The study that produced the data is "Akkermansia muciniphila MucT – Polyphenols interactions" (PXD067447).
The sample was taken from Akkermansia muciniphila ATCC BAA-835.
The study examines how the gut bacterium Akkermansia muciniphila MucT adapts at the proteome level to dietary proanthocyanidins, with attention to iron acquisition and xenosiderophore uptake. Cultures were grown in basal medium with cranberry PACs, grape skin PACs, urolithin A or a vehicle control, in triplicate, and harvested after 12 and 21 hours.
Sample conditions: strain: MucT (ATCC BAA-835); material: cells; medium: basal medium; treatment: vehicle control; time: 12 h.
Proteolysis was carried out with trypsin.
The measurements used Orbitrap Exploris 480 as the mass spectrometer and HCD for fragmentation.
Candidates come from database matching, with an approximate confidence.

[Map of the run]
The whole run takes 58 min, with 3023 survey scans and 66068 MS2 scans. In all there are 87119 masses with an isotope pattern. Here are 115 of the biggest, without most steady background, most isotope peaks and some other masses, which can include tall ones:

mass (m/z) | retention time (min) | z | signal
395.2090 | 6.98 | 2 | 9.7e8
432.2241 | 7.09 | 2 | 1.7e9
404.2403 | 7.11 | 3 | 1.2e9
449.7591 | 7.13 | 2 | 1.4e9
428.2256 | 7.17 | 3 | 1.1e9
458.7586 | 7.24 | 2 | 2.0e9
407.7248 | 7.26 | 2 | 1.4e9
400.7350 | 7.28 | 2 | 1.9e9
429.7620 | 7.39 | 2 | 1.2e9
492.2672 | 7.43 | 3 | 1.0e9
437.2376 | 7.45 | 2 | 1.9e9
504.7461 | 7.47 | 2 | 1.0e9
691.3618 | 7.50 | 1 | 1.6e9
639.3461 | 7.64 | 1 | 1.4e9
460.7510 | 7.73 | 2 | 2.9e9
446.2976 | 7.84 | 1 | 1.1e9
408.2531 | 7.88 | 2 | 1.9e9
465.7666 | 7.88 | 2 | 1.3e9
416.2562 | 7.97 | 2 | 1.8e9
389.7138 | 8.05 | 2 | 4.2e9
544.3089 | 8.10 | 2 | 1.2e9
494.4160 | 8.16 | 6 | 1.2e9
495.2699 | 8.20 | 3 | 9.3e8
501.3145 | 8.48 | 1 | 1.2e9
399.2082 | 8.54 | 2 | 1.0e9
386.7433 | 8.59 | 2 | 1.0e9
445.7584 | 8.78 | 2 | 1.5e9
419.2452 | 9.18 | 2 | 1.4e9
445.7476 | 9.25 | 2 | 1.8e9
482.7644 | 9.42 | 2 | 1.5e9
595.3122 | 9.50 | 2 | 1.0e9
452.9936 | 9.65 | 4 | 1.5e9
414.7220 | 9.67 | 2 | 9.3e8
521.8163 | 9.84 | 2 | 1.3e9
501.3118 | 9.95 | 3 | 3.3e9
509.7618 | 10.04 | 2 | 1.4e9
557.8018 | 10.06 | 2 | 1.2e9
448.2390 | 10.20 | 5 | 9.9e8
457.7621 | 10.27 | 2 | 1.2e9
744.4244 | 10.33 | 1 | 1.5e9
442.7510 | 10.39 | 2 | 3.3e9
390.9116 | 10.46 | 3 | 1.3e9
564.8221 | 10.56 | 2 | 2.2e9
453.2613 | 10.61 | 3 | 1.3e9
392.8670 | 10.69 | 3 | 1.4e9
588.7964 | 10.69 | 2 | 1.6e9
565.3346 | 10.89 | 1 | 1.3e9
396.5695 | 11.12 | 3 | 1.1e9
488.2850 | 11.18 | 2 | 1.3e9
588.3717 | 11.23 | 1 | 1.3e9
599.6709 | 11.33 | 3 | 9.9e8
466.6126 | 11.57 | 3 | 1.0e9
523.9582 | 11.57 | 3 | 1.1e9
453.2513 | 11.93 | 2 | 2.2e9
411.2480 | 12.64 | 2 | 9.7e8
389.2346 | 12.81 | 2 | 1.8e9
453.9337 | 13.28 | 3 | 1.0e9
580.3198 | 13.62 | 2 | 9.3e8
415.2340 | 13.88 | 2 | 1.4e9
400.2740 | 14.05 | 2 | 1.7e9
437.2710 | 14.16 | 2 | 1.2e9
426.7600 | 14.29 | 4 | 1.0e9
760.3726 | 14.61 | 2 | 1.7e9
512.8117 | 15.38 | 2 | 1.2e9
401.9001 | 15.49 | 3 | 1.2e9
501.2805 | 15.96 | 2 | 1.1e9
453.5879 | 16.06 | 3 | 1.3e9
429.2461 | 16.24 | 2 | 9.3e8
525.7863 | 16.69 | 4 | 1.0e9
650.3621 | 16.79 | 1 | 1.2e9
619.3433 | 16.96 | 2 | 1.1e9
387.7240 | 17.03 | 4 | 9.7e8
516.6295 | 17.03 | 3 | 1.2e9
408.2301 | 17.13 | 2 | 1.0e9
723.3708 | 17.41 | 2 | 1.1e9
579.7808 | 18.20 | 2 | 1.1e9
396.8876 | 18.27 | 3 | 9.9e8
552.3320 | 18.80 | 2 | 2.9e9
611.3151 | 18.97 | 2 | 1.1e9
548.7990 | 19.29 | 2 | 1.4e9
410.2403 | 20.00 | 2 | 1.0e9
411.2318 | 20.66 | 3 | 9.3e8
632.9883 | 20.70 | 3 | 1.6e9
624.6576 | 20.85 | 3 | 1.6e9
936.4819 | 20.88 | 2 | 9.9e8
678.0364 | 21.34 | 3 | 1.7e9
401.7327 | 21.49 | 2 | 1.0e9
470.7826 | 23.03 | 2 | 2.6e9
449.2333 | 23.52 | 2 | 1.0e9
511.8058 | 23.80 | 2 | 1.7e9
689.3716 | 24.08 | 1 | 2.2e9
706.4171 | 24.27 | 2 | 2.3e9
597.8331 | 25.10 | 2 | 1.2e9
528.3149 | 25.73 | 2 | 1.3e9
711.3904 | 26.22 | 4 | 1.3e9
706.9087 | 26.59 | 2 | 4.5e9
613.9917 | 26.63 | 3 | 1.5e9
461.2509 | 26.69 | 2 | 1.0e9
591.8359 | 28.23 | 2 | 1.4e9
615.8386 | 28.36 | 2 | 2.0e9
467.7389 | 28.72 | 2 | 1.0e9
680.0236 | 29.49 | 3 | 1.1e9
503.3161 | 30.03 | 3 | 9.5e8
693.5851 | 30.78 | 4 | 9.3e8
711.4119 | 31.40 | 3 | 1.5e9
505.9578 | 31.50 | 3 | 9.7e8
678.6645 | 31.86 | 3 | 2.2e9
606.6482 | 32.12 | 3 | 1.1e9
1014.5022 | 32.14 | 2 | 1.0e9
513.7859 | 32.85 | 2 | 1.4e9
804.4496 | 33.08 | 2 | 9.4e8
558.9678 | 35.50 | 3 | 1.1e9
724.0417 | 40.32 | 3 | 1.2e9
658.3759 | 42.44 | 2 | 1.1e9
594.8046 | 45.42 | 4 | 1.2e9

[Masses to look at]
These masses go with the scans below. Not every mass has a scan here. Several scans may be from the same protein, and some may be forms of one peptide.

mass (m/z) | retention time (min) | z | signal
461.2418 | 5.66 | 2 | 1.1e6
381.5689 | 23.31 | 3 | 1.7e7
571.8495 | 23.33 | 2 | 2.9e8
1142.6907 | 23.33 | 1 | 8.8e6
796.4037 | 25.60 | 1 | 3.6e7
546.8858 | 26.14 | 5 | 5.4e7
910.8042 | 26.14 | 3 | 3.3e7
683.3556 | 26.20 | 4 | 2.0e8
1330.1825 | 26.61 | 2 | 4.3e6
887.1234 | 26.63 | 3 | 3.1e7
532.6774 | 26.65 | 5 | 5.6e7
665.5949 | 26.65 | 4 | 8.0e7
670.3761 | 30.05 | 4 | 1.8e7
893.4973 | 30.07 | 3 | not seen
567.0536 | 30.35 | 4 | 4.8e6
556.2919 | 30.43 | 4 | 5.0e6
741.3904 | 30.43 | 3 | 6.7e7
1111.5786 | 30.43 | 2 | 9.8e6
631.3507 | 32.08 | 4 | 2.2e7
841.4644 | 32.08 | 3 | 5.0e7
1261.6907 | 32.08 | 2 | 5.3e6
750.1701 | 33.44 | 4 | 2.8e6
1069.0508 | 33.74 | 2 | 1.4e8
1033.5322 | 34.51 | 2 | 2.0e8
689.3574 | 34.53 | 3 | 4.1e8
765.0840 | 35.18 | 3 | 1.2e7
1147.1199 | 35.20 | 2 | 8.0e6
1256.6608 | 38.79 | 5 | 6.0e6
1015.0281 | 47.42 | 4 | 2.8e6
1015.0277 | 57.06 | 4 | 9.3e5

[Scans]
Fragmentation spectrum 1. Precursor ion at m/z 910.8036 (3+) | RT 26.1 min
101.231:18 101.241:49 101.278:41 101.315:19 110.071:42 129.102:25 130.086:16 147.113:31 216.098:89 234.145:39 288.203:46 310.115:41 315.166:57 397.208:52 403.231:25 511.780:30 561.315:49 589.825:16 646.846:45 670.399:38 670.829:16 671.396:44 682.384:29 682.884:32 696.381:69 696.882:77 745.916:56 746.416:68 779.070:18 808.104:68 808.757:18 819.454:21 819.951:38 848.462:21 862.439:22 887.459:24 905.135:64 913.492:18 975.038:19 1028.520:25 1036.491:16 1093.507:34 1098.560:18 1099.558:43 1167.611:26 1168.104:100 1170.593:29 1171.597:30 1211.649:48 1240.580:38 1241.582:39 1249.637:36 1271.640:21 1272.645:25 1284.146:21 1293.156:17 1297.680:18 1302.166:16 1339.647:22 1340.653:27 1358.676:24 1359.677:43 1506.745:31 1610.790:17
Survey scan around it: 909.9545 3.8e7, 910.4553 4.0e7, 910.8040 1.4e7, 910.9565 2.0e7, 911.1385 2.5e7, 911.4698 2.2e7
Fragment matches: 147.11 [y1 +K]; 234.15 [y2 +S]; 397.21 [y3 +Y]; 1036.49 [y8]; 1093.51 [y9 +G]; 1240.58 [y10 +F]; 1339.65 [y11 +V]; 310.12 [b3 +HGD]; 511.78 [b9++]; 561.32 [b10++ +V]; 589.83 [b11++ +G]; 646.85 [b13++ +GG]; 696.38 [b14++ +V]; 745.92 [b15++ +V]; 819.45 [b16++ +F]; 1167.61 [b22++]; 129.10 [y1-H2O]; 130.09 [y1-NH3]; 1284.15 [b24-NH3++]; 905.14 [precursor-NH3+++]; 403.23 [GVVF internal]; 110.07 [Imm-H]; 696.88 [b14++ isotope]; 746.42 [b15++ isotope]; 819.95 [b16++ isotope]; 1241.58 [y10 isotope]; 1340.65 [y11 isotope]
Suggested sequence: HGDKRAPIFVGGGVVFGPRPC(pam)DYSK
Posterior probability: 70%
Lower-ranked matches: -

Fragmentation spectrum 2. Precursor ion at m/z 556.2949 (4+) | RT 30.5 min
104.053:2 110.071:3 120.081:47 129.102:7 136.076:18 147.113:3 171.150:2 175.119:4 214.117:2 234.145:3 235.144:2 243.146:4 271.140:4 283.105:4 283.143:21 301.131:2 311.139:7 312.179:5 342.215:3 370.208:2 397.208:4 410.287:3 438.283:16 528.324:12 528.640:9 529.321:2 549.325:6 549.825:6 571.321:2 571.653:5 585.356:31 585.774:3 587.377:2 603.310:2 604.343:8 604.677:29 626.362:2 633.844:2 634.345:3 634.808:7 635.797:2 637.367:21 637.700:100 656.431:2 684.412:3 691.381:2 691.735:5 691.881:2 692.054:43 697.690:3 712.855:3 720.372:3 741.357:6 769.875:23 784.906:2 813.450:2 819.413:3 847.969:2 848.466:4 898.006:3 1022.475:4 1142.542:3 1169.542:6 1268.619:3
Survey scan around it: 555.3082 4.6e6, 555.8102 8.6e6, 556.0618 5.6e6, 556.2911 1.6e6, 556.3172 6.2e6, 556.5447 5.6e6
Fragment matches: 147.11 [y1 +K]; 234.15 [y2 +S]; 397.21 [y3 +Y]; 1022.48 [y9]; 1169.54 [y10 +F]; 1268.62 [y11 +V]; 634.81 [y11++]; 712.86 [y13++ +GV]; 741.36 [y14++ +G]; 769.88 [y15++ +G]; 819.41 [y16++ +V]; 438.28 [b4]; 585.36 [b5 +F]; 684.41 [b6 +V]; 129.10 [y1-H2O]; 410.29 [a4]; 214.12 [VGG internal]; 271.14 [VGGG internal]; 571.32 [PIFVGG internal]; 120.08 [Imm-F]; 136.08 [Imm-Y]
Suggested sequence: RAPIFVGGGVVFGPRPCDYSK
Posterior probability: 99%
Lower-ranked matches: -

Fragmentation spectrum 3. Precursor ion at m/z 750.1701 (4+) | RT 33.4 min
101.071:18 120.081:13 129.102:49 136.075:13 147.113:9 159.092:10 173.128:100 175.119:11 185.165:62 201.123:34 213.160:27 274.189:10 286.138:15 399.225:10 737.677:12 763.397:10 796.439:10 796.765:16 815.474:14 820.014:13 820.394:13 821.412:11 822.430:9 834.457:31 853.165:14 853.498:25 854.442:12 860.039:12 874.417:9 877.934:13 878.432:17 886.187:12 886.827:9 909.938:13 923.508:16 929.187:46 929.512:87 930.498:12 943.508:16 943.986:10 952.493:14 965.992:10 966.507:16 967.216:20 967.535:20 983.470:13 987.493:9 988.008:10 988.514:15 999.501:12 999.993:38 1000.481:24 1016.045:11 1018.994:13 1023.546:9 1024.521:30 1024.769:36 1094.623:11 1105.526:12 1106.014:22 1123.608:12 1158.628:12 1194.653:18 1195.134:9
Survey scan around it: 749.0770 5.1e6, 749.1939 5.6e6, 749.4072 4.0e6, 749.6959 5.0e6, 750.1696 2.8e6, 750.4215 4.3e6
Fragment matches: 147.11 [y1 +K]; 1094.62 [y10]; 822.43 [y15++]; 965.99 [y18++ +STV]; 1158.63 [y22++]; 796.44 [y23+++ +A]; 929.19 [y27+++]; 213.16 [b2 +VL]; 129.10 [y1-H2O]; 943.51 [b19-H2O++]; 185.17 [a2]; 120.08 [Imm-F]
Suggested sequence: VLGDLIAASKVSTVSEFSVADGKTKSFIK
Posterior probability: 90%
Lower-ranked matches: -

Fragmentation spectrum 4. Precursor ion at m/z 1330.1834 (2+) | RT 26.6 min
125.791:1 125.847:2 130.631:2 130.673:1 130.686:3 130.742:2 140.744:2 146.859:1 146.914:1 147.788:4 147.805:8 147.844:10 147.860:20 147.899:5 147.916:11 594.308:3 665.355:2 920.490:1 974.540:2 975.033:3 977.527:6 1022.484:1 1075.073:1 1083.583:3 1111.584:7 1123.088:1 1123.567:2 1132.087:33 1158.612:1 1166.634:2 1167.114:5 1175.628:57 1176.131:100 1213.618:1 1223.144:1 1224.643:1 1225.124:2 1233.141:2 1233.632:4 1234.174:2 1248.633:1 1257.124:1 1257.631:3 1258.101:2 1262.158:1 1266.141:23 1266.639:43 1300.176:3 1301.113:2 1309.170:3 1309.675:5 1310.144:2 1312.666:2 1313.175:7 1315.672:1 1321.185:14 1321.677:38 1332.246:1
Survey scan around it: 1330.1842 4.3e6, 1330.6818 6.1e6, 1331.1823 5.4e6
Fragment matches: 1022.48 [y9]; 1111.58 [y21++]; 1175.63 [y22++ +K]; 1233.14 [y23++ +D]; 594.31 [b5]; 665.36 [b6 +A]; 974.54 [b19++]; 1132.09 [b22++ +PCD]; 1213.62 [b23++ +Y]; 1257.12 [b24++ +S]; 1166.63 [y22-H2O++]; 1167.11 [y22-NH3++]; 1224.64 [y23-NH3++]; 1123.09 [b22-H2O++]; 1123.57 [b22-NH3++]; 1248.63 [b24-NH3++]; 1321.19 [precursor-H2O++]; 1321.68 [precursor-NH3++]; 1176.13 [y22++ isotope]; 1233.63 [y23++ isotope]
Suggested sequence: HGDKRAPIFVGGGVVFGPRPCDYSK
Posterior probability: 90%
Lower-ranked matches: -

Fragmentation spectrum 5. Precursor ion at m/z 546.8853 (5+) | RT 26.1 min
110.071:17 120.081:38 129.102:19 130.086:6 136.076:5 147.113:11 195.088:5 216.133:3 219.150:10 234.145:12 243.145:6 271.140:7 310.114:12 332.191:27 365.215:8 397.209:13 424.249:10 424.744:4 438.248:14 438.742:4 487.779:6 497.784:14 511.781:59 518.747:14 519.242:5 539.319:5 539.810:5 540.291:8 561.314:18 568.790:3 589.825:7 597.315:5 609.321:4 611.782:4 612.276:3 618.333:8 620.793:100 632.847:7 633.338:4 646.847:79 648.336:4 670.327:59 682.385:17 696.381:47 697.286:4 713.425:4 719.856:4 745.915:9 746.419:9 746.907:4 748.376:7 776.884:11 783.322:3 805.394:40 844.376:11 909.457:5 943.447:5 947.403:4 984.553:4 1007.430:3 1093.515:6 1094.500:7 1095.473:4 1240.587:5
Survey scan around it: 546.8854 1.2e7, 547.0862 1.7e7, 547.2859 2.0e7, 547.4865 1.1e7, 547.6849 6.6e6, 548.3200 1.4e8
Against scan 2, the neutral mass is about 508.24 Da heavier. The peaks in common include scan 2's y1, y2 and y3.
Fragment matches: 147.11 [y1 +K]; 234.15 [y2 +S]; 397.21 [y3 +Y]; 518.75 [y8++]; 1093.52 [y9 +G]; 1240.59 [y10 +F]; 620.79 [y10++]; 670.33 [y11++ +V]; 719.86 [y12++ +V]; 748.38 [y13++ +G]; 776.88 [y14++ +G]; 805.39 [y15++ +G]; 195.09 [b2 +HG]; 310.11 [b3 +D]; 438.25 [b8++]; 511.78 [b9++ +F]; 561.31 [b10++ +V]; 589.83 [b11++ +G]; 618.33 [b12++ +G]; 646.85 [b13++ +G]; 696.38 [b14++ +V]; 745.92 [b15++ +V]; 682.39 [b20+++]; 129.10 [y1-H2O]; 130.09 [y1-NH3]; 216.13 [y2-H2O]; 611.78 [y10-H2O++]; 612.28 [y10-NH3++]; 271.14 [VGGG internal]; 110.07 [Imm-H]; 120.08 [Imm-F]; 136.08 [Imm-Y]; 746.42 [b15++ isotope]
Suggested sequence: HGDKRAPIFVGGGVVFGPRPC(pam)DYSK
Posterior probability: 70%
Lower-ranked matches: -

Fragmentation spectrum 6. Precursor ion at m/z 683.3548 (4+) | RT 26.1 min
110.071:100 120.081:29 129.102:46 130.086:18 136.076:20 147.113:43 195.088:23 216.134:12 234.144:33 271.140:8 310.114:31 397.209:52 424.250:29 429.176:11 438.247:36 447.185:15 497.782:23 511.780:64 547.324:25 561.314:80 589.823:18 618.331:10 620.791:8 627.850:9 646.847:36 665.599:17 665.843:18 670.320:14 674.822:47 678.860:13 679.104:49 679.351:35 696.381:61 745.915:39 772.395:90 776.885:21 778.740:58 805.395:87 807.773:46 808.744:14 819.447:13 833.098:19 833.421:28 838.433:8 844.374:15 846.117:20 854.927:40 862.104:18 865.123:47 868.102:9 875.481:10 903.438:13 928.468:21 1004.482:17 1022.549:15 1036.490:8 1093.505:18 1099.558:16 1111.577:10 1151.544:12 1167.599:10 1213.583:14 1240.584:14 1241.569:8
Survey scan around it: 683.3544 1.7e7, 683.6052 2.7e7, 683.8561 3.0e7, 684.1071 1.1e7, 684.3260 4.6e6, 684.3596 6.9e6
Compared with scan 2, this peptide measures about 508.24 Da heavier. The peaks in common include scan 2's y1, y2 and y3.
Fragment matches: 147.11 [y1 +K]; 234.14 [y2 +S]; 397.21 [y3 +Y]; 1036.49 [y8]; 1093.51 [y9 +G]; 1240.58 [y10 +F]; 620.79 [y10++]; 670.32 [y11++ +V]; 776.89 [y14++ +GGV]; 805.40 [y15++ +G]; 854.93 [y16++ +V]; 928.47 [y17++ +F]; 807.77 [y22+++]; 846.12 [y23+++ +D]; 865.12 [y24+++ +G]; 195.09 [b2 +HG]; 310.11 [b3 +D]; 875.48 [b8]; 438.25 [b8++]; 1022.55 [b9 +F]; 511.78 [b9++]; 561.31 [b10++ +V]; 589.82 [b11++ +G]; 618.33 [b12++ +G]; 646.85 [b13++ +G]; 696.38 [b14++ +V]; 745.92 [b15++ +V]; 819.45 [b16++ +F]; 1167.60 [b22++]; 778.74 [b22+++]; 833.10 [b23+++ +Y]; 862.10 [b24+++ +S]; 129.10 [y1-H2O]; 130.09 [y1-NH3]; 216.13 [y2-H2O]; 678.86 [precursor-H2O++++]; 679.10 [precursor-NH3++++]; 271.14 [VGGG internal]; 110.07 [Imm-H]; 120.08 [Imm-F]; 136.08 [Imm-Y]; 679.35 [precursor-NH3++++ isotope]
Suggested sequence: HGDKRAPIFVGGGVVFGPRPC(pam)DYSK
Posterior probability: 70%
Lower-ranked matches: -

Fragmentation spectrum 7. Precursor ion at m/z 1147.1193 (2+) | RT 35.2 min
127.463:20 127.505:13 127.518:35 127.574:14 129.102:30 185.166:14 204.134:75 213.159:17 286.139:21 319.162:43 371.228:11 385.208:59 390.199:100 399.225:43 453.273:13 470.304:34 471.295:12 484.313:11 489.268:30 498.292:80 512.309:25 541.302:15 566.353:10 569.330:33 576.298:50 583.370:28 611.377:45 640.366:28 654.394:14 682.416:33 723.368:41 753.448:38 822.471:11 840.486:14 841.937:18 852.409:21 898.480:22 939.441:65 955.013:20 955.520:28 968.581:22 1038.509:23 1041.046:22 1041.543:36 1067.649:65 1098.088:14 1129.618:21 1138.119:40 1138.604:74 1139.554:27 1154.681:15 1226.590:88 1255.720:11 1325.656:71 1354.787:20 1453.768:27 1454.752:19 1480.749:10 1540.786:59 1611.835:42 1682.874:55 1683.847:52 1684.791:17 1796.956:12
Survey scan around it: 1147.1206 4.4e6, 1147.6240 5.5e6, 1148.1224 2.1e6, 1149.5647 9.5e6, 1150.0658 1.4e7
Fragment matches: 204.13 [y2 +GK]; 319.16 [y3 +D]; 390.20 [y4 +A]; 489.27 [y5 +V]; 576.30 [y6 +S]; 723.37 [y7 +F]; 852.41 [y8 +E]; 939.44 [y9 +S]; 1038.51 [y10 +V]; 1139.55 [y11 +T]; 1226.59 [y12 +S]; 1325.66 [y13 +V]; 1453.77 [y14 +K]; 1540.79 [y15 +S]; 1611.84 [y16 +A]; 1682.87 [y17 +A]; 841.94 [y17++]; 898.48 [y18++ +I]; 955.01 [y19++ +L]; 1041.05 [y21++ +GD]; 213.16 [b2 +VL]; 385.21 [b4 +GD]; 498.29 [b5 +L]; 611.38 [b6 +I]; 682.42 [b7 +A]; 753.45 [b8 +A]; 840.49 [b9 +S]; 968.58 [b10 +K]; 1067.65 [b11 +V]; 1154.68 [b12 +S]; 1255.72 [b13 +T]; 1354.79 [b14 +V]; 129.10 [y1-H2O]; 822.47 [b9-H2O]; 569.33 [b12-NH3++]; 185.17 [a2]; 1138.12 [precursor-H2O++]; 1138.60 [precursor-NH3++]; 286.14 [LGD internal]; 399.23 [LGDL internal]; 955.52 [y19++ isotope]; 1041.54 [y21++ isotope]
Suggested sequence: VLGDLIAASKVSTVSEFSVADGK
Posterior probability: 99%
Lower-ranked matches: -

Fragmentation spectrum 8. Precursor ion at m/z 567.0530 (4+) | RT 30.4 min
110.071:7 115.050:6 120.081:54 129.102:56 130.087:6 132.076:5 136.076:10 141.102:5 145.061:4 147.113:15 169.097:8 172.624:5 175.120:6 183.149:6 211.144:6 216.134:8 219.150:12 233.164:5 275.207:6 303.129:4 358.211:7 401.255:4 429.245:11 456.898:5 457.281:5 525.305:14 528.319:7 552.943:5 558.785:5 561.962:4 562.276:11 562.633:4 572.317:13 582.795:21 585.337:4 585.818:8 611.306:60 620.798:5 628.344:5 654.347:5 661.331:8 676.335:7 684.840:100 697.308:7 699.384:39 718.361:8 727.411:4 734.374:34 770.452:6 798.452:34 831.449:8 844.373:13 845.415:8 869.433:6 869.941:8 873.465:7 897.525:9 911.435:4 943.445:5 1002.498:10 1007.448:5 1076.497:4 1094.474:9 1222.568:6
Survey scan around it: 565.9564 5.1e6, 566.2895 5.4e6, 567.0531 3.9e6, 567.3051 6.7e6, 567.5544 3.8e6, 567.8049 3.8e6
Fragment matches: 147.11 [y1 +K]; 275.21 [y2 +K]; 525.31 [y4 +YS]; 911.44 [y7 +PC(pam)D]; 582.80 [y9++ +PR]; 611.31 [y10++ +G]; 684.84 [y11++ +F]; 456.90 [y11+++]; 734.37 [y12++ +V]; 869.43 [y16++]; 169.10 [b2 +AP]; 429.25 [b4 +IF]; 528.32 [b5 +V]; 585.34 [b6 +G]; 699.38 [b8 +GG]; 798.45 [b9 +V]; 897.53 [b10 +V]; 129.10 [y1-H2O]; 130.09 [y1-NH3]; 676.34 [y11-NH3++]; 141.10 [a2]; 401.26 [a4]; 770.45 [a9]; 115.05 [GG internal]; 183.15 [PI-CO internal]; 211.14 [PI internal]; 216.13 [SK internal]; 358.21 [PIF internal]; 457.28 [PIFV internal]; 120.08 [Imm-F]; 136.08 [Imm-Y]; 869.94 [y16++ isotope]
Suggested sequence: APIFVGGGVVFGPRPC(pam)DYSKK
Posterior probability: 70%
Lower-ranked matches: -

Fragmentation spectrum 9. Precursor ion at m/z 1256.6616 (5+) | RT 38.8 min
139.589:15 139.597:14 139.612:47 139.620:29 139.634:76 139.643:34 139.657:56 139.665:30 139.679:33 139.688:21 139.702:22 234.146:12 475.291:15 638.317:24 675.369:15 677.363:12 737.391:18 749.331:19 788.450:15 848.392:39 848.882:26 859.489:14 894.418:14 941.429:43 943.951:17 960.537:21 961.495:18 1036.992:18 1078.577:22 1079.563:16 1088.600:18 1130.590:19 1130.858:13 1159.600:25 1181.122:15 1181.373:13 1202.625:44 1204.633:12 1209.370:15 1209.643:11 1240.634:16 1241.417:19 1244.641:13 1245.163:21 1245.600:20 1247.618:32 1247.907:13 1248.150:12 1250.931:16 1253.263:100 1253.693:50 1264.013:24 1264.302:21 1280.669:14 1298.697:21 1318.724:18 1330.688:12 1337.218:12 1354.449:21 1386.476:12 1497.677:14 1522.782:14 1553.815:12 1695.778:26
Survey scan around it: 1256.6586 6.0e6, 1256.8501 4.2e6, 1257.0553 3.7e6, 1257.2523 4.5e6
Fragment matches: nothing assigned
Suggested sequence: no confident match

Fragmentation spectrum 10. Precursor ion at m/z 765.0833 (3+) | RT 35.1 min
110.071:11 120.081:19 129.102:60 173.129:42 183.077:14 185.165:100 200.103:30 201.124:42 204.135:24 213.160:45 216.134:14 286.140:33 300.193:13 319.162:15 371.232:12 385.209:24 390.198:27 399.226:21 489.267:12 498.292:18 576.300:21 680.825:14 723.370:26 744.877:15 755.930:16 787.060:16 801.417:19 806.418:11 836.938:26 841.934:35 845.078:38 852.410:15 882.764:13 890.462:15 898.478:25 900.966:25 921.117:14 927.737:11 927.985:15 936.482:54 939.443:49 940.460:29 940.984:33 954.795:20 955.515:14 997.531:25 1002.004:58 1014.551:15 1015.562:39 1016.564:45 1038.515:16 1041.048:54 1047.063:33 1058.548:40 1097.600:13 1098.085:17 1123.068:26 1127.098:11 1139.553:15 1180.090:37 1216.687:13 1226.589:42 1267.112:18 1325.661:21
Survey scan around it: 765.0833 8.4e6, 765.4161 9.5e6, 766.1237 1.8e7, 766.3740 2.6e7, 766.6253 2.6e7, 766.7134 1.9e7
Same neutral mass as scan 7, in a different charge state and at about the same time. Shared peaks include scan 7's y9, y10, y11, y12, y13, y17++, y18++ and y21++.
Fragment matches: 204.14 [y2 +GK]; 319.16 [y3 +D]; 390.20 [y4 +A]; 489.27 [y5 +V]; 576.30 [y6 +S]; 723.37 [y7 +F]; 852.41 [y8 +E]; 939.44 [y9 +S]; 1038.52 [y10 +V]; 1139.55 [y11 +T]; 1226.59 [y12 +S]; 1325.66 [y13 +V]; 806.42 [y16++ +ASK]; 841.93 [y17++ +A]; 898.48 [y18++ +I]; 1041.05 [y21++ +GDL]; 213.16 [b2 +VL]; 385.21 [b4 +GD]; 498.29 [b5 +L]; 129.10 [y1-H2O]; 185.17 [a2]; 286.14 [LGD internal]; 399.23 [LGDL internal]; 120.08 [Imm-F]
Suggested sequence: VLGDLIAASKVSTVSEFSVADGK
Posterior probability: 99%
Lower-ranked matches: -

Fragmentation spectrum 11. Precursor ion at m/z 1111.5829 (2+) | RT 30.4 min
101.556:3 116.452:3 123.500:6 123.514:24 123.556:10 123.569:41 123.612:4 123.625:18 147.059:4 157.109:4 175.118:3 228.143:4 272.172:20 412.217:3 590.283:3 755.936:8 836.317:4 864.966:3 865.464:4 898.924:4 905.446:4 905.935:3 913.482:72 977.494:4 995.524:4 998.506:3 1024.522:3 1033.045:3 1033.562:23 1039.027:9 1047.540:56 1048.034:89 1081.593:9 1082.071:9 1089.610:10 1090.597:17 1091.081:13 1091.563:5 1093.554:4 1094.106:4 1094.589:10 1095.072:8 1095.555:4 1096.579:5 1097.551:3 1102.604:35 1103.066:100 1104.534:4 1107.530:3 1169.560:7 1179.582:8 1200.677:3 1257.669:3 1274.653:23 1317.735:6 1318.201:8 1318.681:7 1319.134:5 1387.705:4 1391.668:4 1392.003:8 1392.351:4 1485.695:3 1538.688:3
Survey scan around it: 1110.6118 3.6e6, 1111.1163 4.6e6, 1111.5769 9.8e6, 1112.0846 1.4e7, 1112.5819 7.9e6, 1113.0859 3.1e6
Fragment matches: 1169.56 [y10]; 228.14 [b2 +RA]; 1200.68 [b12]; 755.94 [b15++ +GPR]; 913.48 [b18++ +PCD]; 1024.52 [y20-H2O++]; 1103.07 [precursor-NH3++]
Suggested sequence: RAPIFVGGGVVFGPRPCDYSK
Posterior probability: 90%
Lower-ranked matches: -

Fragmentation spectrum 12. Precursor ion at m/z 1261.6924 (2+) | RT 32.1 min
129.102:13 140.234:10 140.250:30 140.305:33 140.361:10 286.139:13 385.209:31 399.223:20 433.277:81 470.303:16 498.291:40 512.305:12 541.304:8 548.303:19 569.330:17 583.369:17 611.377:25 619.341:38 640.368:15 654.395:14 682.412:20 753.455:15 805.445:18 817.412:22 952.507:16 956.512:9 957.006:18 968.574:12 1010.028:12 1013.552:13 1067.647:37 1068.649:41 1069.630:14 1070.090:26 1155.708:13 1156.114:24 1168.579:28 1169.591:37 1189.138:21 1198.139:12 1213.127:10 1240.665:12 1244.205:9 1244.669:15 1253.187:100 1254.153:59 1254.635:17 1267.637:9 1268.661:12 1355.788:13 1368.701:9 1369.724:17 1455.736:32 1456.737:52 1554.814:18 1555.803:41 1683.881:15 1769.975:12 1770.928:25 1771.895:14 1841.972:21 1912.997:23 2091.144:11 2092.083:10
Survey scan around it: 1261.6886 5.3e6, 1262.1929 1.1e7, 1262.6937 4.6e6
Relative to scan 10, this peptide measures about 229.14 Da heavier. The peaks in common include scan 10's b4 and b5. Moved by the same mass: that scan's y2 to 433.28 (y4 here), y3 to 548.30 (y5 here), y4 to 619.34 (y6 here), y6 to 805.45 (y8 here), y7 to 952.51 (y9 here).
Fragment matches: 433.28 [y4]; 548.30 [y5 +D]; 619.34 [y6 +A]; 805.45 [y8 +SV]; 952.51 [y9 +F]; 1168.58 [y11 +SE]; 1267.64 [y12 +V]; 1368.70 [y13 +T]; 1455.74 [y14 +S]; 1554.81 [y15 +V]; 956.51 [y19++]; 385.21 [b4]; 498.29 [b5 +L]; 611.38 [b6 +I]; 682.41 [b7 +A]; 753.46 [b8 +A]; 968.57 [b10 +SK]; 1067.65 [b11 +V]; 129.10 [y1-H2O]; 569.33 [b12-NH3++]; 1253.19 [precursor-NH3++]; 286.14 [LGD internal]; 399.22 [LGDL internal]; 957.01 [y19++ isotope]; 1068.65 [b11 isotope]; 1169.59 [y11 isotope]; 1456.74 [y14 isotope]
Suggested sequence: VLGDLIAASKVSTVSEFSVADGKTK
Posterior probability: 99%
Lower-ranked matches: -

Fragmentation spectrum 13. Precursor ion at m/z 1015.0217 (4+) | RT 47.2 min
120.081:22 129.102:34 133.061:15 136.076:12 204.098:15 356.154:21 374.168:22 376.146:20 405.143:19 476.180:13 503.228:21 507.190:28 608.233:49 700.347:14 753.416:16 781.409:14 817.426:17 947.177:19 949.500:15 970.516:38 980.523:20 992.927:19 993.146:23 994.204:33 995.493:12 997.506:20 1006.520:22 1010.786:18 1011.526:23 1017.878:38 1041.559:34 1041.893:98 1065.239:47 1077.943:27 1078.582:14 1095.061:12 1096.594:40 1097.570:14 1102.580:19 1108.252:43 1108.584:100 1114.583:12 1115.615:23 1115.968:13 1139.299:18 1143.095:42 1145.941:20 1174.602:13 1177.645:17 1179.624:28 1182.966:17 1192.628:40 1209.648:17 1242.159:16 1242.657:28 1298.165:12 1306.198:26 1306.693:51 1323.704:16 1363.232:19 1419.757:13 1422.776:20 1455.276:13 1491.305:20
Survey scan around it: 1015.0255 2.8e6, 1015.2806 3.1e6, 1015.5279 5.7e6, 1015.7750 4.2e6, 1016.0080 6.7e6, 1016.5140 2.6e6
Fragment matches: 949.50 [y17++]; 1114.58 [y20++ +SDK]; 1143.10 [y21++ +G]; 1192.63 [y22++ +V]; 1242.16 [y23++ +V]; 1306.20 [y24++ +Q]; 1419.76 [y26++ +NI]; 1455.28 [y27++ +A]; 970.52 [y27+++]; 994.20 [y28+++ +A]; 1017.88 [y29+++ +A]; 1041.56 [y30+++ +A]; 1065.24 [y31+++ +A]; 1108.25 [y32+++ +E]; 1145.94 [y33+++ +L]; 1179.62 [y34+++ +T]; 374.17 [b4]; 356.15 [b4-H2O]; 503.23 [b5-H2O]; 1010.79 [precursor-NH3++++]; 120.08 [Imm-F]; 136.08 [Imm-Y]; 1041.89 [y30+++ isotope]; 1108.58 [y32+++ isotope]; 1242.66 [y23++ isotope]; 1306.69 [y24++ isotope]
Suggested sequence: SANTFTLEAAAAANIQVVGSDKGSQAVHDLIVAYQANRR
Posterior probability: 90%
Lower-ranked matches: -
Likely interfering peptide: VLAGLTSPEEVLNVTMGDAN/2 at m/z 1015.51, with 133.06 [y1]; 204.10 [y2]; 376.15 [y4]; 507.19 [y5]; 608.23 [y6]; 1096.59 [b11]

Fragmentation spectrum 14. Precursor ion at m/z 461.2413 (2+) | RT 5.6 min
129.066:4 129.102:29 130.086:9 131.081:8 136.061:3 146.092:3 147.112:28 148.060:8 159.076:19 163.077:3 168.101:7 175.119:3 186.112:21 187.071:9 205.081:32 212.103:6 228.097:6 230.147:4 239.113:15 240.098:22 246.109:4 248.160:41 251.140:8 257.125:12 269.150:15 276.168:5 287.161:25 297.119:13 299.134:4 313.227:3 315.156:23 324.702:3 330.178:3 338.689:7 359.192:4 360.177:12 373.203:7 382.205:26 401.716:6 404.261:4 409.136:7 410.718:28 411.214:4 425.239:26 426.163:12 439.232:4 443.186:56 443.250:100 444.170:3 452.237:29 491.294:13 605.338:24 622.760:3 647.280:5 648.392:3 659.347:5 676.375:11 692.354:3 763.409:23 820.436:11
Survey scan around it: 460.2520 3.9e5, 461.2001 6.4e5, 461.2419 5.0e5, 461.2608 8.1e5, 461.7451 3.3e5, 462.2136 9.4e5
Fragment matches: 175.12 [y1 +R]; 276.17 [y2 +T]; 404.26 [y3 +K]; 491.29 [y4 +S]; 605.34 [y5 +N]; 676.38 [y6 +A]; 338.69 [y6++]; 763.41 [y7 +S]; 382.21 [y7++]; 820.44 [y8 +G]; 410.72 [y8++]; 159.08 [b2 +TG]; 246.11 [b3 +S]; 659.35 [y6-NH3]; 330.18 [y6-NH3++]; 373.20 [y7-H2O++]; 401.72 [y8-H2O++]; 228.10 [b3-H2O]; 299.13 [b4-H2O]; 131.08 [a2]; 452.24 [precursor-H2O++]
Suggested sequence: TGSANSKTR
Posterior probability: 99%
Lower-ranked matches: -

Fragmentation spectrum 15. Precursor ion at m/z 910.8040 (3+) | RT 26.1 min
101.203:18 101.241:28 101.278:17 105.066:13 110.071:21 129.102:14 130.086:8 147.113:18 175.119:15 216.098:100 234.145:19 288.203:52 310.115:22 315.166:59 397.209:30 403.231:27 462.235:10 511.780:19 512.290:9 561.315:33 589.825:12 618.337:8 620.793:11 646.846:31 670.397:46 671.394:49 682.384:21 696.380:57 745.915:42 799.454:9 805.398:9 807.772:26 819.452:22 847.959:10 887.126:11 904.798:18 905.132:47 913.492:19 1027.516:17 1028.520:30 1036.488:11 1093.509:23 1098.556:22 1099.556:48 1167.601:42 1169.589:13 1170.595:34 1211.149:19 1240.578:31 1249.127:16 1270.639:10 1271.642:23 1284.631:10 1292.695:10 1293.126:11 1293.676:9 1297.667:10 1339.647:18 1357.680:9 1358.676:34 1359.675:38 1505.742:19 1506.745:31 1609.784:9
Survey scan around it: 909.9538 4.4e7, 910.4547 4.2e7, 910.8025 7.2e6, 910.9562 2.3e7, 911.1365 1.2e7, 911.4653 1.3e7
Against scan 4, this peptide measures about 71.04 Da heavier. Moved by the same mass, divided by the ion's charge: scan 4's b22++ to 1167.60, b23++ to 1249.13, y9 to 1093.51, y22++ to 1211.15.
Fragment matches: 147.11 [y1 +K]; 234.15 [y2 +S]; 397.21 [y3 +Y]; 1036.49 [y8]; 1093.51 [y9 +G]; 1240.58 [y10 +F]; 620.79 [y10++]; 1339.65 [y11 +V]; 1609.78 [y15]; 805.40 [y15++]; 1211.15 [y22++]; 807.77 [y22+++]; 310.12 [b3 +HGD]; 511.78 [b9++]; 561.32 [b10++ +V]; 589.83 [b11++ +G]; 618.34 [b12++ +G]; 1292.70 [b13 +G]; 646.85 [b13++]; 696.38 [b14++ +V]; 745.92 [b15++ +V]; 819.45 [b16++ +F]; 847.96 [b17++ +G]; 1167.60 [b22++]; 1249.13 [b23++ +Y]; 129.10 [y1-H2O]; 130.09 [y1-NH3]; 904.80 [precursor-H2O+++]; 905.13 [precursor-NH3+++]; 403.23 [GVVF internal]; 110.07 [Imm-H]
Suggested sequence: HGDKRAPIFVGGGVVFGPRPC(pam)DYSK
Posterior probability: 70%
Lower-ranked matches: -

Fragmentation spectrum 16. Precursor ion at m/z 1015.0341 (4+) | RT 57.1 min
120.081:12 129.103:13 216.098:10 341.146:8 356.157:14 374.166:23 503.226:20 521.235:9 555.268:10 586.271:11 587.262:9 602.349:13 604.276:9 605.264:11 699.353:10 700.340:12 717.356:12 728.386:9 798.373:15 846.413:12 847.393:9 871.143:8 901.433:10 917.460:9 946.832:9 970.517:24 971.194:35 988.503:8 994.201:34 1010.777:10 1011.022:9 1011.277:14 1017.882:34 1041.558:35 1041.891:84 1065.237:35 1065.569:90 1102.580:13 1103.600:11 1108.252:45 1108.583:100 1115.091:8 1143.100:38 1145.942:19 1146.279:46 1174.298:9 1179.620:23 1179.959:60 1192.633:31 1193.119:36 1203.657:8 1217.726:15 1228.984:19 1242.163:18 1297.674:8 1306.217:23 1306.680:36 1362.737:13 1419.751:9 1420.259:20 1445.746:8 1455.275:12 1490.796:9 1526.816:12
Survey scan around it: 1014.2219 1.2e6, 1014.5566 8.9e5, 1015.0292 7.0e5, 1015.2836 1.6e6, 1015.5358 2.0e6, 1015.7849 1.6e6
Same precursor as scan 13, but 10 min later. Shared peaks include that scan's y27+++, y28+++, y29+++, y30+++, y31+++, y32+++, y33+++ and y34+++.
Fragment matches: 602.35 [y10++]; 728.39 [y12++ +HD]; 1143.10 [y21++]; 1192.63 [y22++ +V]; 1242.16 [y23++ +V]; 871.14 [y24+++ +Q]; 1362.74 [y25++ +I]; 1419.75 [y26++ +N]; 946.83 [y26+++]; 1455.28 [y27++ +A]; 970.52 [y27+++]; 1490.80 [y28++ +A]; 994.20 [y28+++]; 1017.88 [y29+++ +A]; 1041.56 [y30+++ +A]; 1065.24 [y31+++ +A]; 1108.25 [y32+++ +E]; 1145.94 [y33+++ +L]; 1179.62 [y34+++ +T]; 374.17 [b4]; 521.24 [b5 +F]; 1297.67 [y24-NH3++]; 356.16 [b4-H2O]; 503.23 [b5-H2O]; 604.28 [b6-H2O]; 605.26 [b6-NH3]; 717.36 [b7-H2O]; 846.41 [b8-H2O]; 847.39 [b8-NH3]; 1010.78 [precursor-NH3++++]; 216.10 [NT internal]; 120.08 [Imm-F]; 1011.02 [precursor-NH3++++ isotope]; 1011.28 [precursor-NH3++++ 2nd isotope]; 1041.89 [y30+++ isotope]; 1065.57 [y31+++ isotope]; 1108.58 [y32+++ isotope]; 1146.28 [y33+++ isotope]; 1179.96 [y34+++ isotope]; 1420.26 [y26++ isotope]
Suggested sequence: SANTFTLEAAAAANIQVVGSDKGSQAVHDLIVAYQANRR
Posterior probability: 90%
Lower-ranked matches: -

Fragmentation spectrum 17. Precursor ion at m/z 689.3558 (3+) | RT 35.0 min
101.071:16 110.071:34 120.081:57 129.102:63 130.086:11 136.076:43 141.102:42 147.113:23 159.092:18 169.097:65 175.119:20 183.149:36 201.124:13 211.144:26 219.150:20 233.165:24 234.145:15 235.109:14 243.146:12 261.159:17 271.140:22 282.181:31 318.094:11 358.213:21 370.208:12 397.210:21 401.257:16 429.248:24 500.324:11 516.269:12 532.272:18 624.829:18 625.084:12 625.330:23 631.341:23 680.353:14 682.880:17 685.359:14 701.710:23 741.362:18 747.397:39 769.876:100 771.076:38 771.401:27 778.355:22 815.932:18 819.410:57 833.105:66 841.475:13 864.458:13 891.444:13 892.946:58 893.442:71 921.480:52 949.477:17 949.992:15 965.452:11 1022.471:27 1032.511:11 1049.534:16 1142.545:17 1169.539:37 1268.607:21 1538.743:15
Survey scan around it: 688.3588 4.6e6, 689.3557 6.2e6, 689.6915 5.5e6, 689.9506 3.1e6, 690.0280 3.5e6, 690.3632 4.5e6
Relative to scan 2, this peptide measures about 156.10 Da lighter. Shared peaks include scan 2's y2, y3, y9, y10, y11, y14++, y15++ and y16++. Moved by the same mass: scan 2's b4 to 282.18 (b3 here), b5 to 429.25 (b4 here).
Fragment matches: 147.11 [y1 +K]; 234.15 [y2 +S]; 397.21 [y3 +Y]; 965.45 [y8]; 1022.47 [y9 +G]; 1169.54 [y10 +F]; 1268.61 [y11 +V]; 741.36 [y14++ +GGV]; 1538.74 [y15 +G]; 769.88 [y15++]; 819.41 [y16++ +V]; 892.95 [y17++ +F]; 949.48 [y18++ +I]; 169.10 [b2 +AP]; 282.18 [b3 +I]; 429.25 [b4 +F]; 129.10 [y1-H2O]; 130.09 [y1-NH3]; 141.10 [a2]; 401.26 [a4]; 183.15 [PI-CO internal]; 211.14 [PI internal]; 233.17 [IF-CO internal]; 261.16 [IF internal]; 271.14 [VGGG internal]; 358.21 [PIF internal]; 120.08 [Imm-F]; 136.08 [Imm-Y]; 893.44 [y17++ isotope]
Suggested sequence: APIFVGGGVVFGPRPCDYSK
Posterior probability: 99%
Lower-ranked matches: -

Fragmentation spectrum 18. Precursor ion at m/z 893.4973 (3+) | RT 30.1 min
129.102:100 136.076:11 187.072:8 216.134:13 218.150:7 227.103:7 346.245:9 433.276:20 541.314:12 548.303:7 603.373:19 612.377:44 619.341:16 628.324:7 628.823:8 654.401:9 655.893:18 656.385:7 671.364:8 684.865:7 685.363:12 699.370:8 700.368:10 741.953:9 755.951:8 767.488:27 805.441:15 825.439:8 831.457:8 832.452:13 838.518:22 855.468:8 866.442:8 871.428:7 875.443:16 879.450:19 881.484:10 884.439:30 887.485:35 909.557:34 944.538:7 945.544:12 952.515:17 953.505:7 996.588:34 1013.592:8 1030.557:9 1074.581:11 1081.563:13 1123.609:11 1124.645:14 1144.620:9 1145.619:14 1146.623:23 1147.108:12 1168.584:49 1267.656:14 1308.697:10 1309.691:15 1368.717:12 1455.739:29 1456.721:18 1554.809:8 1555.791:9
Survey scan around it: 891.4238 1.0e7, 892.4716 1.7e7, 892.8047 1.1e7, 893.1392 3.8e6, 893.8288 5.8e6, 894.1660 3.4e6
Compared with scan 12, this peptide measures about 156.10 Da heavier. The peaks in common include scan 12's y6, y8, y9, y11, y12, y13, y14 and y15. Shifted by that mass: that scan's b4 to 541.31 (b5 here), b5 to 654.40 (b6 here), b6 to 767.49 (b7 here), b7 to 838.52 (b8 here), b8 to 909.56 (b9 here).
Fragment matches: 433.28 [y4]; 548.30 [y5 +D]; 619.34 [y6 +A]; 805.44 [y8 +SV]; 952.52 [y9 +F]; 1081.56 [y10 +E]; 1168.58 [y11 +S]; 1267.66 [y12 +V]; 1368.72 [y13 +T]; 684.87 [y13++]; 1455.74 [y14 +S]; 1554.81 [y15 +V]; 541.31 [b5]; 654.40 [b6 +L]; 767.49 [b7 +I]; 838.52 [b8 +A]; 909.56 [b9 +A]; 996.59 [b10 +S]; 612.38 [b12++ +KV]; 655.89 [b13++ +S]; 755.95 [b15++ +TV]; 1030.56 [b20++]; 1123.61 [b22++ +AD]; 129.10 [y1-H2O]; 1146.62 [y23-H2O++]; 1147.11 [y23-NH3++]; 603.37 [b12-H2O++]; 855.47 [b17-NH3++]; 887.49 [precursor-H2O+++]; 216.13 [SK internal]; 685.36 [y13++ isotope]
Suggested sequence: RVLGDLIAASKVSTVSEFSVADGKTK
Posterior probability: 99%
Lower-ranked matches: -
Likely interfering peptide: DAAKEALKSNPELYAEIEEQVKAK/3 at m/z 892.14, with 187.07 [b2]; 218.15 [y2]; 346.25 [y3]; 699.37 [b7]; 831.46 [y7]; 944.54 [y8]; 1144.62 [y10]

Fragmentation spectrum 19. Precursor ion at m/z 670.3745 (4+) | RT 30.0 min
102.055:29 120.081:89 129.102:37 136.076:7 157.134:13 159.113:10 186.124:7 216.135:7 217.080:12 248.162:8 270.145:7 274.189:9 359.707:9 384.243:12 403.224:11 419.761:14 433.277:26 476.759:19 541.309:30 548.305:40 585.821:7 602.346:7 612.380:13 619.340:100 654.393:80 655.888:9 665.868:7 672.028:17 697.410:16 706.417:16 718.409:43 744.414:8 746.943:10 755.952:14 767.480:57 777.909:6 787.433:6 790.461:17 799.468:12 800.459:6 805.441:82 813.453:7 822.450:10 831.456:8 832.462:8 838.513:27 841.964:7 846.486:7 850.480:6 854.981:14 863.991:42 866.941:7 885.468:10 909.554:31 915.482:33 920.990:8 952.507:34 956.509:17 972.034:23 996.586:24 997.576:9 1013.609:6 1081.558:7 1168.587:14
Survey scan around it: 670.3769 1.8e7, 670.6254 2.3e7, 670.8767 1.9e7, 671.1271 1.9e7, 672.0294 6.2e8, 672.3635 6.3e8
The same neutral mass as scan 18, at another charge and at about the same time. The peaks in common include scan 18's b15++, y4, y5, y6, y8, y9, y10 and y11.
Fragment matches: 248.16 [y2 +TK]; 433.28 [y4 +GK]; 548.31 [y5 +D]; 619.34 [y6 +A]; 718.41 [y7 +V]; 359.71 [y7++]; 805.44 [y8 +S]; 403.22 [y8++]; 952.51 [y9 +F]; 476.76 [y9++]; 1081.56 [y10 +E]; 1168.59 [y11 +S]; 777.91 [y15++]; 885.47 [y17++ +SK]; 920.99 [y18++ +A]; 956.51 [y19++ +A]; 541.31 [b5]; 654.39 [b6 +L]; 767.48 [b7 +I]; 384.24 [b7++]; 838.51 [b8 +A]; 419.76 [b8++]; 909.55 [b9 +A]; 996.59 [b10 +S]; 612.38 [b12++ +KV]; 655.89 [b13++ +S]; 706.42 [b14++ +T]; 755.95 [b15++ +V]; 799.47 [b16++ +S]; 863.99 [b17++ +E]; 129.10 [y1-H2O]; 787.43 [y8-H2O]; 120.08 [b2-NH3++]; 697.41 [b14-H2O++]; 746.94 [b15-H2O++]; 790.46 [b16-H2O++]; 854.98 [b17-H2O++]; 972.03 [b19-H2O++]; 665.87 [precursor-H2O++++]; 186.12 [GK internal]; 216.14 [SK internal]; 102.06 [Imm-E]
Suggested sequence: RVLGDLIAASKVSTVSEFSVADGKTK
Posterior probability: 99%
Lower-ranked matches: -

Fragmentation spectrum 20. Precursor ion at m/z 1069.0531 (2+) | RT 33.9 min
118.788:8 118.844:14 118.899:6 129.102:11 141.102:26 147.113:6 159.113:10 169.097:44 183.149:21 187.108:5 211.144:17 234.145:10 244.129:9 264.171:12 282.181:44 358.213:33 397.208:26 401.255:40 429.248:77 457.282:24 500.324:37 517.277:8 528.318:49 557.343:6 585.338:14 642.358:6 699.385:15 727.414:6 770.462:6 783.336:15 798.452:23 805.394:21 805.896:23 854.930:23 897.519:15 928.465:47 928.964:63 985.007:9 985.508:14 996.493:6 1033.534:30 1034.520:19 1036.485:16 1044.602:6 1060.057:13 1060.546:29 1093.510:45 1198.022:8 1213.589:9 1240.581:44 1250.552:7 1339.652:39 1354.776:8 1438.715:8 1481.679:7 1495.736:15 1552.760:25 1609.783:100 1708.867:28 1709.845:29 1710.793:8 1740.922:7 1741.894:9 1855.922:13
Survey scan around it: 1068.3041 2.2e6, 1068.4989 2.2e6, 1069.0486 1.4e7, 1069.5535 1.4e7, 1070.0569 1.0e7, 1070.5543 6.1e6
Against scan 17, this peptide measures about 71.05 Da heavier. Recurring here: scan 17's b2, b3, b4, y1, y2 and y3. Shifted by that mass: scan 17's y8 to 1036.49, y9 to 1093.51, y10 to 1240.58, y11 to 1339.65, y15 to 1609.78.
Fragment matches: 147.11 [y1 +K]; 234.15 [y2 +S]; 397.21 [y3 +Y]; 783.34 [y6 +PC(pam)D]; 1036.49 [y8 +PR]; 1093.51 [y9 +G]; 1240.58 [y10 +F]; 1339.65 [y11 +V]; 1438.72 [y12 +V]; 1495.74 [y13 +G]; 1552.76 [y14 +G]; 1609.78 [y15 +G]; 805.39 [y15++]; 1708.87 [y16 +V]; 854.93 [y16++]; 1855.92 [y17 +F]; 928.47 [y17++]; 985.01 [y18++ +I]; 1033.53 [y19++ +P]; 169.10 [b2 +AP]; 282.18 [b3 +I]; 429.25 [b4 +F]; 528.32 [b5 +V]; 585.34 [b6 +G]; 642.36 [b7 +G]; 699.39 [b8 +G]; 798.45 [b9 +V]; 897.52 [b10 +V]; 1354.78 [b14]; 129.10 [y1-H2O]; 264.17 [b3-H2O]; 141.10 [a2]; 401.26 [a4]; 500.32 [a5]; 557.34 [a6]; 770.46 [a9]; 1060.55 [precursor-NH3++]; 183.15 [PI-CO internal]; 211.14 [PI internal]; 358.21 [PIF internal]; 457.28 [PIFV internal]; 805.90 [y15++ isotope]; 928.96 [y17++ isotope]; 985.51 [y18++ isotope]
Suggested sequence: APIFVGGGVVFGPRPC(pam)DYSK
Posterior probability: 70%
Lower-ranked matches: -

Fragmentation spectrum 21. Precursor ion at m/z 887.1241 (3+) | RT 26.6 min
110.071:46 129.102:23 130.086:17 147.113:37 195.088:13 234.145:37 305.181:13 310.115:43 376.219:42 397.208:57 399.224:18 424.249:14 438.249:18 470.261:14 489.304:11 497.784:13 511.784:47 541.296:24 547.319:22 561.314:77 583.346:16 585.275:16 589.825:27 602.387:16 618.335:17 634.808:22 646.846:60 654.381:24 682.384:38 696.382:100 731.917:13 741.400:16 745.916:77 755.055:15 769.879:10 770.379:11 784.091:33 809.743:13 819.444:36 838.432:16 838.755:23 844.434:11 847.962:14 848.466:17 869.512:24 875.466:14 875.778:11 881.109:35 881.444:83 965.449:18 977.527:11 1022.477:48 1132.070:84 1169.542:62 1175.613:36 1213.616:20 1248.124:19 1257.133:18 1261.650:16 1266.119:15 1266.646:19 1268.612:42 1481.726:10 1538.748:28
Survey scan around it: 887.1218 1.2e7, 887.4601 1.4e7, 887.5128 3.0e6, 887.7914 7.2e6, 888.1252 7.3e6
Same neutral mass as scan 4, at another charge and at about the same time. Recurring here: that scan's b22++, b23++, b24++ and y9.
Fragment matches: 147.11 [y1 +K]; 234.15 [y2 +S]; 397.21 [y3 +Y]; 965.45 [y8]; 1022.48 [y9 +G]; 1169.54 [y10 +F]; 585.28 [y10++]; 1268.61 [y11 +V]; 634.81 [y11++]; 1481.73 [y14 +GGV]; 1538.75 [y15 +G]; 769.88 [y15++]; 784.09 [y22+++]; 1261.65 [y24++ +GD]; 195.09 [b2 +HG]; 310.12 [b3 +D]; 438.25 [b8++]; 511.78 [b9++ +F]; 561.31 [b10++ +V]; 589.83 [b11++ +G]; 618.34 [b12++ +G]; 646.85 [b13++ +G]; 696.38 [b14++ +V]; 745.92 [b15++ +V]; 819.44 [b16++ +F]; 847.96 [b17++ +G]; 1132.07 [b22++]; 1213.62 [b23++ +Y]; 1257.13 [b24++ +S]; 129.10 [y1-H2O]; 130.09 [y1-NH3]; 1248.12 [b24-H2O++]; 881.11 [precursor-H2O+++]; 881.44 [precursor-NH3+++]; 110.07 [Imm-H]; 770.38 [y15++ isotope]; 848.47 [b17++ isotope]
Suggested sequence: HGDKRAPIFVGGGVVFGPRPCDYSK
Posterior probability: 99%
Lower-ranked matches: -

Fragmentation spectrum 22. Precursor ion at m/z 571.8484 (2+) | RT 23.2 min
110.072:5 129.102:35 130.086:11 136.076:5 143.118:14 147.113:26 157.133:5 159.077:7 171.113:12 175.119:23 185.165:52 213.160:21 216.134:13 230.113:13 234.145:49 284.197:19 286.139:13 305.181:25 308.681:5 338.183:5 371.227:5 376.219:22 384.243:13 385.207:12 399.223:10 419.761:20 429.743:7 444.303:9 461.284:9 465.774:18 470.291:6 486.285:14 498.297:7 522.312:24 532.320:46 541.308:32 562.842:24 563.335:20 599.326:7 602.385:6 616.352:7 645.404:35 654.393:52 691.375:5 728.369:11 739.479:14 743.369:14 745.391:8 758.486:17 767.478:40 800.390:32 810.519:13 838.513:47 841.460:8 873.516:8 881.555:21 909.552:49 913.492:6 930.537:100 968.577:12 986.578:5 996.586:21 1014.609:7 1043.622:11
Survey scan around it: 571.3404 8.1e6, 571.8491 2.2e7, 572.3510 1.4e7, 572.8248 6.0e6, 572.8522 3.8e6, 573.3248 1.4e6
Against scan 19, the neutral mass is about 1535.79 Da lighter. Recurring here: that scan's b5, b6, b7, b7++, b8, b8++, b9 and b10.
Fragment matches: 147.11 [y1 +K]; 234.15 [y2 +S]; 305.18 [y3 +A]; 376.22 [y4 +A]; 602.39 [y6 +LI]; 541.31 [b5]; 654.39 [b6 +L]; 767.48 [b7 +I]; 384.24 [b7++]; 838.51 [b8 +A]; 419.76 [b8++]; 909.55 [b9 +A]; 996.59 [b10 +S]; 129.10 [y1-H2O]; 130.09 [y1-NH3]; 216.13 [y2-H2O]; 968.58 [y10-H2O]; 739.48 [a7]; 810.52 [a8]; 881.56 [a9]; 562.84 [precursor-H2O++]; 563.34 [precursor-NH3++]; 143.12 [LG-CO internal]; 159.08 [AS internal]; 171.11 [LG internal]; 185.17 [VL-CO internal]; 213.16 [VL internal]; 230.11 [AAS internal]; 286.14 [LGD internal]; 385.21 [VLGD internal]; 399.22 [LGDL internal]
Suggested sequence: RVLGDLIAASK
Posterior probability: 99%
Lower-ranked matches: -

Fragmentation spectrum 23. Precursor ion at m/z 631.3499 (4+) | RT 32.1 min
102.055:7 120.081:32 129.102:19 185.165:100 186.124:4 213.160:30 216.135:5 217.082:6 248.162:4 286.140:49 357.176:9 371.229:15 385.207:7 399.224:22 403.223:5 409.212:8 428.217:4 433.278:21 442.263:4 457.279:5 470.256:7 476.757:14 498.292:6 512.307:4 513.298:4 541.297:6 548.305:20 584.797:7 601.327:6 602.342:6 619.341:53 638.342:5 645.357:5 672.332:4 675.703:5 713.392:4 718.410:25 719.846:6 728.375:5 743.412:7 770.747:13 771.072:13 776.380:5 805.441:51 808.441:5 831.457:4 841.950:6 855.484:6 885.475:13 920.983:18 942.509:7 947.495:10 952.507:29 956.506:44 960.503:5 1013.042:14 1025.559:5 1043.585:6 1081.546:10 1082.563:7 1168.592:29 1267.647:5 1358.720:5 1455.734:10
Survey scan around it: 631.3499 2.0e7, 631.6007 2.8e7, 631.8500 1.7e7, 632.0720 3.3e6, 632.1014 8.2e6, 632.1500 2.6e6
The same neutral mass as scan 12, at another charge and at about the same time. Shared peaks include scan 12's y5, y6, y8, y9, y11, y12, y14 and y19++.
Fragment matches: 248.16 [y2 +TK]; 433.28 [y4 +GK]; 548.31 [y5 +D]; 619.34 [y6 +A]; 718.41 [y7 +V]; 805.44 [y8 +S]; 403.22 [y8++]; 952.51 [y9 +F]; 476.76 [y9++]; 1081.55 [y10 +E]; 1168.59 [y11 +S]; 584.80 [y11++]; 1267.65 [y12 +V]; 1455.73 [y14 +ST]; 728.38 [y14++]; 841.95 [y16++ +KV]; 885.48 [y17++ +S]; 920.98 [y18++ +A]; 956.51 [y19++ +A]; 1013.04 [y20++ +I]; 675.70 [y20+++]; 713.39 [y21+++ +L]; 770.75 [y23+++ +GD]; 808.44 [y24+++ +L]; 213.16 [b2 +VL]; 385.21 [b4 +GD]; 498.29 [b5 +L]; 129.10 [y1-H2O]; 601.33 [y6-H2O]; 719.85 [y14-NH3++]; 947.50 [y19-H2O++]; 185.17 [a2]; 186.12 [GK internal]; 216.14 [SK internal]; 217.08 [SE internal]; 286.14 [LGD internal]; 399.22 [LGDL internal]; 102.06 [Imm-E]; 120.08 [Imm-F]
Suggested sequence: VLGDLIAASKVSTVSEFSVADGKTK
Posterior probability: 99%
Lower-ranked matches: -

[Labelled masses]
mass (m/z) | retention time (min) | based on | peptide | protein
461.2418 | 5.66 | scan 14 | TGSANSKTR | rplD
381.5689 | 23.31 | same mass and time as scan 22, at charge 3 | RVLGDLIAASK | rplD
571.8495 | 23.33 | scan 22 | RVLGDLIAASK | rplD
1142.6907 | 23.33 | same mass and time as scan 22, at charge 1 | RVLGDLIAASK | rplD
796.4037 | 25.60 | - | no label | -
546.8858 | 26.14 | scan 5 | HGDKRAPIFVGGGVVFGPRPC(pam)DYSK (uncertain) | rplD, if the peptide is right
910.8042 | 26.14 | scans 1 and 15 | HGDKRAPIFVGGGVVFGPRPC(pam)DYSK (uncertain) | rplD, if the peptide is right
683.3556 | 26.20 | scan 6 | HGDKRAPIFVGGGVVFGPRPC(pam)DYSK (uncertain) | rplD, if the peptide is right
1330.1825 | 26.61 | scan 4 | HGDKRAPIFVGGGVVFGPRPCDYSK | rplD
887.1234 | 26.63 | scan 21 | HGDKRAPIFVGGGVVFGPRPCDYSK | rplD
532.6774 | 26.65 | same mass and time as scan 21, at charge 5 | HGDKRAPIFVGGGVVFGPRPCDYSK | rplD
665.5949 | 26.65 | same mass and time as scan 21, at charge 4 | HGDKRAPIFVGGGVVFGPRPCDYSK | rplD
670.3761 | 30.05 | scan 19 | RVLGDLIAASKVSTVSEFSVADGKTK | rplD
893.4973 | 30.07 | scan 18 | RVLGDLIAASKVSTVSEFSVADGKTK | rplD
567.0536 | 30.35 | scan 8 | APIFVGGGVVFGPRPC(pam)DYSKK (uncertain) | rplD, if the peptide is right
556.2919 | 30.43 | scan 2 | RAPIFVGGGVVFGPRPCDYSK | rplD
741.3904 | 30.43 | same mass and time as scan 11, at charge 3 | RAPIFVGGGVVFGPRPCDYSK | rplD
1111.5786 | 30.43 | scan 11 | RAPIFVGGGVVFGPRPCDYSK | rplD
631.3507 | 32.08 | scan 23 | VLGDLIAASKVSTVSEFSVADGKTK | rplD
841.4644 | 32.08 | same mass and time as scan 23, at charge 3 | VLGDLIAASKVSTVSEFSVADGKTK | rplD
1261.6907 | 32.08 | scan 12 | VLGDLIAASKVSTVSEFSVADGKTK | rplD
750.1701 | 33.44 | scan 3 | VLGDLIAASKVSTVSEFSVADGKTKSFIK | rplD
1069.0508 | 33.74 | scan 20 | APIFVGGGVVFGPRPC(pam)DYSK (uncertain) | rplD, if the peptide is right
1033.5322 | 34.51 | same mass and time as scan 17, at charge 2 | APIFVGGGVVFGPRPCDYSK | rplD
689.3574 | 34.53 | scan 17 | APIFVGGGVVFGPRPCDYSK | rplD
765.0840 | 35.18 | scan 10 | VLGDLIAASKVSTVSEFSVADGK | rplD
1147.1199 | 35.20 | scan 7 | VLGDLIAASKVSTVSEFSVADGK | rplD
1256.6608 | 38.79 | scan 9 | no label | -
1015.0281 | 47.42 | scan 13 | SANTFTLEAAAAANIQVVGSDKGSQAVHDLIVAYQANRR | rplD
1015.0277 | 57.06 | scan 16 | SANTFTLEAAAAANIQVVGSDKGSQAVHDLIVAYQANRR | rplD

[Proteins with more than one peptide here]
- Scans 2, 3, 4, 7, 10, 11, 12, 13, 14, 16, 17, 18, 19, 21, 22 and 23: 10 peptides of Large ribosomal subunit protein uL4 (rplD, B2UMT9). These scans cover residues 2-49, 70-94 and 107-136 of its 202 residues. Scans 1, 5, 6, 8, 15 and 20 may belong here too.